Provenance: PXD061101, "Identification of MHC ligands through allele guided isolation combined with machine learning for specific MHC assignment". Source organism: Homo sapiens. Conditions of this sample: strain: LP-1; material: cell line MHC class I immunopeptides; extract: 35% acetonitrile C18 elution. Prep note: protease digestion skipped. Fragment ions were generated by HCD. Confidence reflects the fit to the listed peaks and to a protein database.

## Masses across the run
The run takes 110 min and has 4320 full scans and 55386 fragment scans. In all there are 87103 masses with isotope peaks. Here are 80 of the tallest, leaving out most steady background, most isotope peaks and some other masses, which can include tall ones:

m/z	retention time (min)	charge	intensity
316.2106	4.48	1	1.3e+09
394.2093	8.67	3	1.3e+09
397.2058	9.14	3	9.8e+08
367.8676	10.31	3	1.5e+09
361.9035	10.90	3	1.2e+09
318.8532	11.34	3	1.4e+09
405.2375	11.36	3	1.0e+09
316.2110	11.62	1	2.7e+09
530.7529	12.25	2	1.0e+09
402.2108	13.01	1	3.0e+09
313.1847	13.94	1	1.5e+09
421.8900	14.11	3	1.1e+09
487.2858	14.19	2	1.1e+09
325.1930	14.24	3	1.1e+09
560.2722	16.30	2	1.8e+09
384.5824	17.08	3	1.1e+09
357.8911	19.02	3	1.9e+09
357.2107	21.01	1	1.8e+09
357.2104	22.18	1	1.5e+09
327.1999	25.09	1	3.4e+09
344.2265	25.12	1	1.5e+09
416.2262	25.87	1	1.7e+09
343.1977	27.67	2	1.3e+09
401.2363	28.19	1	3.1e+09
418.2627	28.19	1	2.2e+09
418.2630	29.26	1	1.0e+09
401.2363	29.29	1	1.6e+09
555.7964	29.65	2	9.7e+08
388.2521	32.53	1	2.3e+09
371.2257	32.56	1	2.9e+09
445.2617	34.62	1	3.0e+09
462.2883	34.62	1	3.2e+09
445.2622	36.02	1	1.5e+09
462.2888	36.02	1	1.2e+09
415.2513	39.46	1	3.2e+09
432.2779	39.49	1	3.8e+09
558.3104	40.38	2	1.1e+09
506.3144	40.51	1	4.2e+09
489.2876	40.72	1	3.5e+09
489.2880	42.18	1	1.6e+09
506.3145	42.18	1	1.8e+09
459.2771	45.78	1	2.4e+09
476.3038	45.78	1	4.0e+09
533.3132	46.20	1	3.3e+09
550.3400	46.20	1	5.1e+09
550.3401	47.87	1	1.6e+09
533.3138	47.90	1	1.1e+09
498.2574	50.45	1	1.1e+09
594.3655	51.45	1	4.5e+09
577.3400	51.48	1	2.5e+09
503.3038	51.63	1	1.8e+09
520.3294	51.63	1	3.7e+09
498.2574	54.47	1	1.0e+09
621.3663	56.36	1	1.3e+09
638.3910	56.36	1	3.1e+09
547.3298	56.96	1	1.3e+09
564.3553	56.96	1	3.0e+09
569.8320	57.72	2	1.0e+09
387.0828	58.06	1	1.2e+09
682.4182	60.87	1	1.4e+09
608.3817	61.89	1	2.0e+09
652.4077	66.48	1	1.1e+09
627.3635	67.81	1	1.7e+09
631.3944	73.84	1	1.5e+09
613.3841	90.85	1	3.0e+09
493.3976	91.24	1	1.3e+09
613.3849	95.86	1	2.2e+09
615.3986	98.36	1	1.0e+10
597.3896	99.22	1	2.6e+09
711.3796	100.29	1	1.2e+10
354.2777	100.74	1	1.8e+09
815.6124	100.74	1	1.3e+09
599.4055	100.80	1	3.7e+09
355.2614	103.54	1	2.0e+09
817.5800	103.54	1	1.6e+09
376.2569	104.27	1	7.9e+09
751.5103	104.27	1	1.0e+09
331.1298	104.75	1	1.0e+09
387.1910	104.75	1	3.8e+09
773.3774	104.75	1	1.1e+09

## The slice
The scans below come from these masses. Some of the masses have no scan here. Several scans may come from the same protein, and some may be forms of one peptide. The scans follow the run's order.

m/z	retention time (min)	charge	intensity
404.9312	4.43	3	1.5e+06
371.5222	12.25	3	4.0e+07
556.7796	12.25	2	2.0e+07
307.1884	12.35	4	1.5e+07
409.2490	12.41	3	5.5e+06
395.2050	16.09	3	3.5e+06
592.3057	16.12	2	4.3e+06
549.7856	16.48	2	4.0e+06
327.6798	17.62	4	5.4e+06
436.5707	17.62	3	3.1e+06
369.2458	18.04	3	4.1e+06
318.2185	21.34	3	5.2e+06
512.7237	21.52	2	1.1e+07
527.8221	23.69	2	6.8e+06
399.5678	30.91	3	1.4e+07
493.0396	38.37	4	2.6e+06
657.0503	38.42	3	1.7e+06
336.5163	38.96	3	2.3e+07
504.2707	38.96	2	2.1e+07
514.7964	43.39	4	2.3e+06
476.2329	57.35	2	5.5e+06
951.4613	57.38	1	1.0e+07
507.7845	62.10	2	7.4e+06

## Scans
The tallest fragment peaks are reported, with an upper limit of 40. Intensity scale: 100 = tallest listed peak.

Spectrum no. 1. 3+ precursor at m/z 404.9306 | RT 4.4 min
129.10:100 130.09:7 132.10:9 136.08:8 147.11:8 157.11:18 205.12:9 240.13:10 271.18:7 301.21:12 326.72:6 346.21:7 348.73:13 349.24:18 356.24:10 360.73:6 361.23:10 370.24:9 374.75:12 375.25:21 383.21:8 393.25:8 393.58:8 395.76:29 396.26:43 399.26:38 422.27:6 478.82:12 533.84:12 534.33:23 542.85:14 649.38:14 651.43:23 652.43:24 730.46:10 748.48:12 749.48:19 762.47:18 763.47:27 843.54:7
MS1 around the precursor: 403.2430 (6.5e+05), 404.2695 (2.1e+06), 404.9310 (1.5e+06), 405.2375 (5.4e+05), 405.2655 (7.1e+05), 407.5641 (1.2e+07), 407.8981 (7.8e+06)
Plausible peptides:
  KQLIEKRIGK	0.99
Fragment ions: 129.10 (y(1)-H2O) | 399.26 (precursor-NH3³⁺) | 534.33 (y(9)-NH3²⁺) | 542.85 (y(9)²⁺) | 533.84 (b(9)²⁺) | 301.21 (y(5)²⁺) | 478.82 (y(8)²⁺) | 730.46 (y(6)) | 240.13 (b(2)-NH3) | 147.11 (y(1)) | 843.54 (y(7)) | 130.09 (y(1)-NH3) | 422.27 (y(7)²⁺)

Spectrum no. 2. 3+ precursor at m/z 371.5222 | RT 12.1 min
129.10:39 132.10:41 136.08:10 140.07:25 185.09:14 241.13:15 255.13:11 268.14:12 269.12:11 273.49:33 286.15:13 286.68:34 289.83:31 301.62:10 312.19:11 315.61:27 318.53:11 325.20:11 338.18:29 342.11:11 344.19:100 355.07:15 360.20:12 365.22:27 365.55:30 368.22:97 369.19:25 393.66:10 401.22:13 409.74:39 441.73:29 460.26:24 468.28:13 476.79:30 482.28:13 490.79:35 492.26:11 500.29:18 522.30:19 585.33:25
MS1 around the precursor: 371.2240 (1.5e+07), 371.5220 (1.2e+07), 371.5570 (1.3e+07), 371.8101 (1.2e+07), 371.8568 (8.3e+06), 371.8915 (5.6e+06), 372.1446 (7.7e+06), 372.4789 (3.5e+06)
Plausible peptides:
  ETM(ox)GRALRY	0.99
Fragment ions: 368.22 (y(6)²⁺) | 409.74 (y(7)-CH4SO²⁺) | 441.73 (y(7)²⁺) | 338.18 (y(2)) | 460.26 (y(8)-CH4SO²⁺) | 522.30 (y(4)) | 492.26 (y(8)²⁺) | 136.08 (immonium Y)

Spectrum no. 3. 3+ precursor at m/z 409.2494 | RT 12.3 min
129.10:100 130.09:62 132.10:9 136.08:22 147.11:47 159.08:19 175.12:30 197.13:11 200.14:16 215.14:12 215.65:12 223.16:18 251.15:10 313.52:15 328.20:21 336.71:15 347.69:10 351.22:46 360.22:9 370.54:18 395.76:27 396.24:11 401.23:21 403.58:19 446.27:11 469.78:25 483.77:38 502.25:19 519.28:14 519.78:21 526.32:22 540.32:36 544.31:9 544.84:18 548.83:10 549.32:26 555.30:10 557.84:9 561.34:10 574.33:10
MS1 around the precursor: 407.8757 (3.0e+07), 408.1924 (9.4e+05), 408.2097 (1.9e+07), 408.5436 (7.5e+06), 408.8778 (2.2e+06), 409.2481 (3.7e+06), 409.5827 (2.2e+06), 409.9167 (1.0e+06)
Plausible peptides:
  HIRHKFFLK	0.99
Fragment ions: 129.10 (y(1)-H2O) | 130.09 (y(1)-NH3) | 147.11 (y(1)) | 483.77 (b(7)²⁺) | 540.32 (b(8)²⁺) | 401.23 (b(6)-H2O²⁺) | 403.58 (precursor-NH3³⁺) | 223.16 (a(2)) | 544.84 (y(8)²⁺) | 336.71 (b(5)²⁺) | 251.15 (b(2)) | 544.31 (b(4))

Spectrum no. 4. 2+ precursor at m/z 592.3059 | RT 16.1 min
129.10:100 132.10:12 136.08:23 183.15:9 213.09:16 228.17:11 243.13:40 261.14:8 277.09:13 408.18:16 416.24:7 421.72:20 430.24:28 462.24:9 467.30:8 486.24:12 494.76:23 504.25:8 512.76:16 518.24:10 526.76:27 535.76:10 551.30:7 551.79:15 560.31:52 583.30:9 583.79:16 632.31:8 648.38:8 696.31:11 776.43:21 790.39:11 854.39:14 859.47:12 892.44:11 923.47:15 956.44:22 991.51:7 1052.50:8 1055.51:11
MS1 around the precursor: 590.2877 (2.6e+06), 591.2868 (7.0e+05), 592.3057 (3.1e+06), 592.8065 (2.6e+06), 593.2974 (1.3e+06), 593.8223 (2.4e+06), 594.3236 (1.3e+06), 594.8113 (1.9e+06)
Plausible peptides:
  KVKEYQM(ox)EL	0.99
Fragment ions: 560.31 (precursor-CH4SO²⁺) | 243.13 (y(2)-H2O) | 526.76 (b(8)²⁺) | 136.08 (immonium Y) | 956.44 (y(7)) | 776.43 (b(6)) | 583.79 (precursor-NH3²⁺) | 408.18 (y(3)) | 923.47 (b(7)) | 859.47 (b(7)-CH4SO) | 132.10 (y(1)) | 892.44 (y(7)-CH4SO) | 1055.51 (y(8)) | 228.17 (b(2)) | 518.24 (b(8)-NH3²⁺) | 583.30 (precursor-H2O²⁺) | 462.24 (b(7)²⁺) | 648.38 (b(5)) | 1052.50 (b(8)) | 261.14 (y(2)) | 467.30 (b(4)-H2O) | 991.51 (y(8)-CH4SO)

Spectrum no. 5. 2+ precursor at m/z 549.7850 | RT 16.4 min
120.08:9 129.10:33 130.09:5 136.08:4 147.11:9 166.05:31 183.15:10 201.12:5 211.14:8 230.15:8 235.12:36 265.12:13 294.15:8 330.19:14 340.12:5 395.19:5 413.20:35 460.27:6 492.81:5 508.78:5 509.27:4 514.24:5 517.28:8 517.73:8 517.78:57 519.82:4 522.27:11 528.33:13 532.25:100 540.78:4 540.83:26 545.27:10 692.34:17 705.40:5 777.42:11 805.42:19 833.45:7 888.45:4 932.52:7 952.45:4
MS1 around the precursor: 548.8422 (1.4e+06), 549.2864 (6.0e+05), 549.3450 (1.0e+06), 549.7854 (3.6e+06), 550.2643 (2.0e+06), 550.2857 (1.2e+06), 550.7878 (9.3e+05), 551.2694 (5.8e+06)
Plausible peptides:
  RTSAEFLM(ox)K	0.90
Fragment ions: 517.78 (precursor-CH4SO²⁺) | 129.10 (y(1)-H2O) | 805.42 (b(7)) | 692.34 (b(6)) | 777.42 (a(7)) | 545.27 (b(5)) | 120.08 (immonium F) | 147.11 (y(1)) | 294.15 (y(2)) | 230.15 (y(2)-CH4SO) | 130.09 (y(1)-NH3) | 888.45 (b(8)-CH4SO) | 952.45 (b(8)) | 540.78 (precursor-H2O²⁺)

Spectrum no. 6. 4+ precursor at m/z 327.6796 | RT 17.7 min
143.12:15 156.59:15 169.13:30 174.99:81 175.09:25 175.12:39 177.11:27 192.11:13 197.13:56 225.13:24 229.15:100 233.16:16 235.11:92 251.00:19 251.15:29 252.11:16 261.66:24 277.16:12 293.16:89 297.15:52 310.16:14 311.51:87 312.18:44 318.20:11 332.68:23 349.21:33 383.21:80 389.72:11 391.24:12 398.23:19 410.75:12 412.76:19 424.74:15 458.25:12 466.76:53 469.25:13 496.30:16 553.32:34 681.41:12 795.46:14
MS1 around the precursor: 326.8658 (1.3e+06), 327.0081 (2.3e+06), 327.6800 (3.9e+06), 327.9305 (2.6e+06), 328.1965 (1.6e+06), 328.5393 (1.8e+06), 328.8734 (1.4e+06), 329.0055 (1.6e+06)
Plausible peptides:
  DFLHNKGIAHR	0.99
Fragment ions: 235.11 (a(2)) | 311.51 (y(8)³⁺) | 383.21 (y(3)) | 466.76 (y(8)²⁺) | 312.18 (y(2)) | 175.12 (y(1)) | 553.32 (y(5)) | 349.21 (y(9)³⁺) | 251.15 (internal-LH) | 398.23 (y(7)²⁺) | 252.11 (internal-HN) | 496.30 (y(4)) | 156.59 (y(2)²⁺) | 795.46 (y(7)) | 192.11 (y(3)²⁺) | 277.16 (y(5)²⁺) | 681.41 (y(6)) | 458.25 (y(8)-NH3²⁺) | 389.72 (y(7)-NH3²⁺)

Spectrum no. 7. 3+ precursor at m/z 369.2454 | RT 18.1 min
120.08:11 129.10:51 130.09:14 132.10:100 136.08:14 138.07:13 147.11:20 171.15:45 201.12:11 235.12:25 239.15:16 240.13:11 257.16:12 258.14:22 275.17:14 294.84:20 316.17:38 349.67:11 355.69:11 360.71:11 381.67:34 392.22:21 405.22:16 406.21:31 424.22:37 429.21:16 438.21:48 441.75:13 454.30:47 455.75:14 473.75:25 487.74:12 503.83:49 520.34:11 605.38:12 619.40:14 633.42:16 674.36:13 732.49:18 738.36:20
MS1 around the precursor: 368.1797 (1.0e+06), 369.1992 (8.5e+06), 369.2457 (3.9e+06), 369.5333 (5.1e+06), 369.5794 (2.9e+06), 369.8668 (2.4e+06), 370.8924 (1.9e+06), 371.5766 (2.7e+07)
Plausible peptides:
  VVLRHIIQK	0.99
Fragment ions: 129.10 (y(1)-H2O) | 503.83 (y(8)²⁺) | 454.30 (y(7)²⁺) | 171.15 (a(2)) | 258.14 (y(2)-NH3) | 147.11 (y(1)) | 275.17 (y(2)) | 130.09 (y(1)-NH3) | 605.38 (b(5)) | 257.16 (y(2)-H2O) | 520.34 (internal-LRHI)

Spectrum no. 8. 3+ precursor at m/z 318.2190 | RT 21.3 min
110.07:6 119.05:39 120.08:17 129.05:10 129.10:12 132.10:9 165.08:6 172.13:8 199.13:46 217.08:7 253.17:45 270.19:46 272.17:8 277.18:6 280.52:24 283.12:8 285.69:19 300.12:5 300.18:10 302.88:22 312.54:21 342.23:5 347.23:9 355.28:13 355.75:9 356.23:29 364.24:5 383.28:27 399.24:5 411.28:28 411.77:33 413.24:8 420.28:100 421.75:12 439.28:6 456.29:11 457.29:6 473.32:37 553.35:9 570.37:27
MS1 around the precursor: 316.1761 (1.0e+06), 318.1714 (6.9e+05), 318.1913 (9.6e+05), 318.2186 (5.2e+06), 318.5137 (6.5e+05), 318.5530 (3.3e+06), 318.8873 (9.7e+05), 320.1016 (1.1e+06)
Plausible peptides:
  LRLPGRKL	0.99
Fragment ions: 420.28 (y(7)²⁺) | 270.19 (b(2)) | 253.17 (b(2)-NH3) | 473.32 (y(4)) | 411.77 (y(7)-NH3²⁺) | 411.28 (b(7)²⁺) | 570.37 (y(5)) | 383.28 (b(3)) | 280.52 (y(7)³⁺) | 312.54 (precursor-NH3³⁺) | 285.69 (y(5)²⁺) | 355.28 (a(3)) | 456.29 (y(4)-NH3) | 347.23 (b(6)²⁺) | 132.10 (y(1)) | 553.35 (y(5)-NH3) | 439.28 (internal-PGRK) | 277.18 (y(5)-NH3²⁺) | 342.23 (internal-GRK)

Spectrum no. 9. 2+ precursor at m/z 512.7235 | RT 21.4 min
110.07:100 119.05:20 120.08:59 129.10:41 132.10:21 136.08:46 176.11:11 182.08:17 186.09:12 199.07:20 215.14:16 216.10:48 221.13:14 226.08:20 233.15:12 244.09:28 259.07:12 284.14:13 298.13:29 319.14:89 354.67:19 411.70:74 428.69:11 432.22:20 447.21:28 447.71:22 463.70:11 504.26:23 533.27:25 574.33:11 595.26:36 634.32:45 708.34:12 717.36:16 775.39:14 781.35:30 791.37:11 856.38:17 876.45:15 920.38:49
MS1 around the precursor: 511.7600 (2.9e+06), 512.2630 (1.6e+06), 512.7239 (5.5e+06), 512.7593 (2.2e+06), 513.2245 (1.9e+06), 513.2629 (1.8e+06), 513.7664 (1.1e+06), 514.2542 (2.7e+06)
Plausible peptides:
  NEM(ox)TTIHY	0.99
Fragment ions: 110.07 (immonium H) | 319.14 (y(2)) | 216.10 (a(2)) | 136.08 (immonium Y) | 634.32 (y(5)) | 781.35 (y(6)) | 244.09 (b(2)) | 533.27 (y(4)) | 226.08 (b(2)-H2O) | 432.22 (y(3)) | 182.08 (y(1)) | 717.36 (y(6)-CH4SO) | 215.14 (internal-TI)

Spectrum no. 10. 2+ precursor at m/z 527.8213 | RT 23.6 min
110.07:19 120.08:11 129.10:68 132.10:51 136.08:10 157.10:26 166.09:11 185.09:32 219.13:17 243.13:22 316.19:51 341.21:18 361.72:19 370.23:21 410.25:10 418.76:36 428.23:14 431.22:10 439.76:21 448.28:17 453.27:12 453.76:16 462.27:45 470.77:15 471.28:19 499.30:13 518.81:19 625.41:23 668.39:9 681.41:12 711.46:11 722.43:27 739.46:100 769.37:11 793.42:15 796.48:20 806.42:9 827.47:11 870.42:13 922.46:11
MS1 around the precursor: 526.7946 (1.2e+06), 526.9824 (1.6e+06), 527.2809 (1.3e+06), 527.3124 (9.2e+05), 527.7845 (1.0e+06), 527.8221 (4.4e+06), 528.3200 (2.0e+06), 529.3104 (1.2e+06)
Plausible peptides:
  KVRIQNPSL	0.99
Fragment ions: 739.46 (b(6)) | 316.19 (y(3)) | 132.10 (y(1)) | 462.27 (b(8)²⁺) | 418.76 (b(7)²⁺) | 185.09 (internal-PS) | 722.43 (b(6)-NH3) | 157.10 (internal-PS-CO) | 625.41 (b(5)) | 370.23 (b(6)²⁺) | 361.72 (b(6)-NH3²⁺) | 518.81 (precursor-H2O²⁺) | 219.13 (y(2)) | 453.76 (b(8)-NH3²⁺) | 453.27 (b(8)-H2O²⁺) | 711.46 (a(6)) | 827.47 (y(7)) | 410.25 (b(7)-NH3²⁺)

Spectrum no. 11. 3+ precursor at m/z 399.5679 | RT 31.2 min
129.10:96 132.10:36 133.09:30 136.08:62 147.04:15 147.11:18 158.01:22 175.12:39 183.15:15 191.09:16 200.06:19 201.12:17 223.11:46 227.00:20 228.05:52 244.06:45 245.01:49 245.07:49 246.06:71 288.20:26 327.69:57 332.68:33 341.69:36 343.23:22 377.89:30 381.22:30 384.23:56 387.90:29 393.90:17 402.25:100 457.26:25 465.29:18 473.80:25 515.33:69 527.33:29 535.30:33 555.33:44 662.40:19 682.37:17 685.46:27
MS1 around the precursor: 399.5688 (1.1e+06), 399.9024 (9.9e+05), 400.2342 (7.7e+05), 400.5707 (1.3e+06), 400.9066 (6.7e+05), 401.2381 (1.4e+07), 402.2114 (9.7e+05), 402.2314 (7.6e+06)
Plausible peptides:
  SYRKFLNLR	0.99
Fragment ions: 402.25 (y(3)) | 515.33 (y(4)) | 136.08 (immonium Y) | 223.11 (a(2)) | 555.33 (y(8)²⁺) | 175.12 (y(1)) | 341.69 (b(5)²⁺) | 332.68 (b(5)-H2O²⁺) | 535.30 (b(4)) | 288.20 (y(2)) | 473.80 (y(7)²⁺) | 662.40 (y(5)) | 465.29 (y(7)-NH3²⁺) | 682.37 (b(5)) | 393.90 (precursor-NH3³⁺)

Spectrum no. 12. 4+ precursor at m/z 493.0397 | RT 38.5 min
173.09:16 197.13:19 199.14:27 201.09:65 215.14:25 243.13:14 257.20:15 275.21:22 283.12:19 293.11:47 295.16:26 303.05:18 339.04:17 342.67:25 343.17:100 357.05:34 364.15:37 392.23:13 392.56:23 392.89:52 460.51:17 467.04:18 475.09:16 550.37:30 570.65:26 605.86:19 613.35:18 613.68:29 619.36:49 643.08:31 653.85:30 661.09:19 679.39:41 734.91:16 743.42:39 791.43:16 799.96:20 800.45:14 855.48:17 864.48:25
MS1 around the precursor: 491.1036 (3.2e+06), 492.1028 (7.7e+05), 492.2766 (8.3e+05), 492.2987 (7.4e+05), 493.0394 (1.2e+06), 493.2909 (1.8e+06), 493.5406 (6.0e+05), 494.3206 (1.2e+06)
Plausible peptides:
  IKELQFYRNNIFKKK	0.99
Fragment ions: 619.36 (y(14)³⁺) | 679.39 (y(10)²⁺) | 743.42 (y(11)²⁺) | 653.85 (b(10)²⁺) | 550.37 (y(4)) | 864.48 (y(13)²⁺) | 275.21 (y(2)) | 799.96 (y(12)²⁺) | 605.86 (y(9)²⁺) | 855.48 (y(13)-H2O²⁺) | 734.91 (y(11)-NH3²⁺) | 257.20 (y(2)-H2O)

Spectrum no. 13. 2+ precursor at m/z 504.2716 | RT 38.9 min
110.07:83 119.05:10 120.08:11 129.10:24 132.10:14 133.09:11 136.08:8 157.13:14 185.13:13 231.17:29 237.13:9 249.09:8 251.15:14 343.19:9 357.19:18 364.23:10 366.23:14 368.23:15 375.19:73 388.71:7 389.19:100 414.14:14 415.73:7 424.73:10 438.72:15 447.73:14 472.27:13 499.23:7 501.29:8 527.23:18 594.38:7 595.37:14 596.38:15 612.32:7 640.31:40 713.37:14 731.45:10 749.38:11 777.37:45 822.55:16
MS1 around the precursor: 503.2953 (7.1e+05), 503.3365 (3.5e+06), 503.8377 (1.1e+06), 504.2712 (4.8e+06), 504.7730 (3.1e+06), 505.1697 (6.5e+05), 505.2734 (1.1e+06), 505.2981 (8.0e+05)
Plausible peptides:
  M(ox)EHLIHVL	0.99
Fragment ions: 389.19 (b(6)²⁺) | 110.07 (immonium H) | 777.37 (b(6)) | 640.31 (b(5)) | 231.17 (y(2)) | 527.23 (b(4)) | 438.72 (b(7)²⁺) | 368.23 (y(3)) | 414.14 (b(3)) | 251.15 (internal-HL) | 132.10 (y(1)) | 366.23 (y(6)²⁺) | 713.37 (b(6)-CH4SO) | 472.27 (precursor-CH4SO²⁺) | 749.38 (a(6)) | 731.45 (y(6)) | 364.23 (internal-HLI) | 237.13 (internal-HV) | 501.29 (internal-HLIH) | 249.09 (a(2)) | 612.32 (a(5)) | 499.23 (a(4))

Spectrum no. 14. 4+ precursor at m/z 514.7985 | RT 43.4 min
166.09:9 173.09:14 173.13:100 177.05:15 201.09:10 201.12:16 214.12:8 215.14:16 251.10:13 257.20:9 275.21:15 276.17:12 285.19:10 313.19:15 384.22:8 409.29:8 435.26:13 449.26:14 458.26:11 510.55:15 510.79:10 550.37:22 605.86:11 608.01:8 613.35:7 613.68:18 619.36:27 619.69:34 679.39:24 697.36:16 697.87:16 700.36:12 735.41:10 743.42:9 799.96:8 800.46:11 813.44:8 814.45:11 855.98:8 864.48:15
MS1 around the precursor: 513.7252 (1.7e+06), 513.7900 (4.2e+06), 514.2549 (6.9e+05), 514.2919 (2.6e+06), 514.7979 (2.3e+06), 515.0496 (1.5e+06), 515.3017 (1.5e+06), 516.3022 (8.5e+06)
Compared with scan 12, the neutral mass is about 87.04 Da heavier. The peaks in common include scan 12's y(2), y(4), y(9)²⁺, y(10)²⁺, y(11)²⁺, y(12)²⁺, y(13)²⁺ and y(14)³⁺. Moved by the same mass, divided by the ion's charge: that scan's b(10)²⁺ to 697.36 (b(11)²⁺ here).
Plausible peptides:
  SIKELQFYRNNIFKKK	0.99
Fragment ions: 173.13 (a(2)) | 619.69 (y(14)³⁺ 13C) | 619.36 (y(14)³⁺) | 679.39 (y(10)²⁺) | 550.37 (y(4)) | 697.87 (b(11)²⁺ 13C) | 697.36 (b(11)²⁺) | 201.12 (b(2)) | 275.21 (y(2)) | 864.48 (y(13)²⁺) | 510.55 (precursor-NH3⁴⁺) | 276.17 (internal-FK) | 458.26 (b(4)) | 800.46 (y(12)²⁺ 13C) | 605.86 (y(9)²⁺) | 510.79 (precursor-NH3⁴⁺ 13C) | 257.20 (y(2)-H2O) | 743.42 (y(11)²⁺) | 799.96 (y(12)²⁺) | 855.98 (y(13)-NH3²⁺)

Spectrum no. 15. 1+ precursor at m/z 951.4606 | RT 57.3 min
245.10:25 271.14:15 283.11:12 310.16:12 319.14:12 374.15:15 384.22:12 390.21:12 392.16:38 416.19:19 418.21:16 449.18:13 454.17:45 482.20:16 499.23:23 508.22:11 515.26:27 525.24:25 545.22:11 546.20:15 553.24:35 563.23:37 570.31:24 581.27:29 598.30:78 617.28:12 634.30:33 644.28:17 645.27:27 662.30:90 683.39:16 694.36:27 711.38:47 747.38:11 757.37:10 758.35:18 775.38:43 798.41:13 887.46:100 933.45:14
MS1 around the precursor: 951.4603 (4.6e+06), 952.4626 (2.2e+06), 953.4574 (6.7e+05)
Plausible peptides:
  M(ox)PFGNVISA	0.99
Fragment ions: 887.46 (precursor-CH4SO) | 662.30 (b(6)) | 598.30 (b(6)-CH4SO) | 711.38 (b(7)-CH4SO) | 775.38 (b(7)) | 392.16 (b(3)) | 563.23 (b(5)) | 634.30 (a(6)) | 645.27 (b(6)-NH3) | 515.26 (internal-PFGNV) | 245.10 (b(2)) | 499.23 (b(5)-CH4SO) | 416.19 (internal-PFGN) | 758.35 (b(7)-NH3) | 644.28 (b(6)-H2O) | 418.21 (internal-FGNV) | 546.20 (b(5)-NH3) | 271.14 (internal-GNV) | 933.45 (precursor-H2O) | 798.41 (b(8)-CH4SO) | 449.18 (b(4)) | 384.22 (internal-GNVI) | 319.14 (internal-FGN) | 747.38 (a(7)) | 545.22 (b(5)-H2O) | 757.37 (b(7)-H2O)

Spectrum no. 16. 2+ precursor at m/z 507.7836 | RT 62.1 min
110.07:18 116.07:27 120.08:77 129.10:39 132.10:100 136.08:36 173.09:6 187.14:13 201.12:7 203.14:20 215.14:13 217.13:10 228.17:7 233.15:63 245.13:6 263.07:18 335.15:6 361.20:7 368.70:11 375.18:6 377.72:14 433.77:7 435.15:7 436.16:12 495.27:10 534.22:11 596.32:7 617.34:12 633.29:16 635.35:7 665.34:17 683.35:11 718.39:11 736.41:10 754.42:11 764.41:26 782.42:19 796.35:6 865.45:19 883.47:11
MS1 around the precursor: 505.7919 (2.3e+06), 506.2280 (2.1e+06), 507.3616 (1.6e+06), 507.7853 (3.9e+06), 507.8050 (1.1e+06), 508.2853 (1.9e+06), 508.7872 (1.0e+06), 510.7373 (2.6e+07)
Plausible peptides:
  FPLHTSVTL	0.99
Fragment ions: 132.10 (y(1)) | 120.08 (immonium F) | 233.15 (y(2)) | 764.41 (b(7)-H2O) | 865.45 (b(8)-H2O) | 782.42 (b(7)) | 110.07 (immonium H) | 665.34 (b(6)-H2O) | 215.14 (y(2)-H2O) | 754.42 (a(7)) | 683.35 (b(6)) | 883.47 (b(8)) | 495.27 (b(4)) | 217.13 (a(2)) | 635.35 (internal-PLHTSV) | 596.32 (b(5)) | 201.12 (internal-VT) | 245.13 (b(2))

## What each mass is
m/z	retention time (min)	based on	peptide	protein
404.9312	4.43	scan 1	KQLIEKRIGK	USO1
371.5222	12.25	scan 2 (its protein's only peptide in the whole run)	ETM(ox)GRALRY	ELF1 (or a close relative) (rests on one peptide)
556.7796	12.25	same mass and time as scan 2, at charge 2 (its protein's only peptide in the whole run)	ETM(ox)GRALRY	ELF1 (or a close relative) (rests on one peptide)
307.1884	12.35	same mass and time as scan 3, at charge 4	HIRHKFFLK	XRN1
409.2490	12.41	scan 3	HIRHKFFLK	XRN1
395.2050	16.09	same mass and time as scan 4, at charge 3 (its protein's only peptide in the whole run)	KVKEYQM(ox)EL	RAD50 (rests on one peptide)
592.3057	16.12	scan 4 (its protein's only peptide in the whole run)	KVKEYQM(ox)EL	RAD50 (rests on one peptide)
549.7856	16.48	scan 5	RTSAEFLM(ox)K	SHCBP1
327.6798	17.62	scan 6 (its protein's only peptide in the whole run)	DFLHNKGIAHR	MKNK2 (rests on one peptide)
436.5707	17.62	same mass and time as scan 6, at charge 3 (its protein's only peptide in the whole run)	DFLHNKGIAHR	MKNK2 (rests on one peptide)
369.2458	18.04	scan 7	VVLRHIIQK	GSTCD
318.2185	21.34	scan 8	LRLPGRKL	INTS4
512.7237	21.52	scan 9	NEM(ox)TTIHY	AQR
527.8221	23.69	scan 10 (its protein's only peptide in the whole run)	KVRIQNPSL	ANKRD40 (rests on one peptide)
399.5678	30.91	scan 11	SYRKFLNLR	SHCBP1
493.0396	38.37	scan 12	IKELQFYRNNIFKKK	REXO2
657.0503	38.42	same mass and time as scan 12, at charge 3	IKELQFYRNNIFKKK	REXO2
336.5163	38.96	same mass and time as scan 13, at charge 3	M(ox)EHLIHVL	USO1
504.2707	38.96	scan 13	M(ox)EHLIHVL	USO1
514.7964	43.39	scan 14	SIKELQFYRNNIFKKK	REXO2
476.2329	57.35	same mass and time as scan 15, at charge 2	M(ox)PFGNVISA	CELF2
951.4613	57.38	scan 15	M(ox)PFGNVISA	CELF2
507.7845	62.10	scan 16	FPLHTSVTL	GSTCD

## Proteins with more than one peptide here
- Scans 1 and 13: 2 peptides of General vesicular transport factor p115 (USO1, O60763). These scans cover residues 62-69 and 565-574 of its 962 residues.
- Scans 5 and 11: 2 peptides of SHC SH2 domain-binding protein 1 (SHCBP1, Q8NEM2). These scans cover residues 257-265 and 472-480 of its 672 residues.
- Scans 7 and 16: 2 peptides of Glutathione S-transferase C-terminal domain-containing protein (GSTCD, Q8NEC7). These scans cover residues 27-35 and 107-115 of its 633 residues.
- Scans 12 and 14: 2 peptides of Oligoribonuclease, mitochondrial (REXO2, Q9Y3B8). These scans cover residues 203-218 of its 237 residues.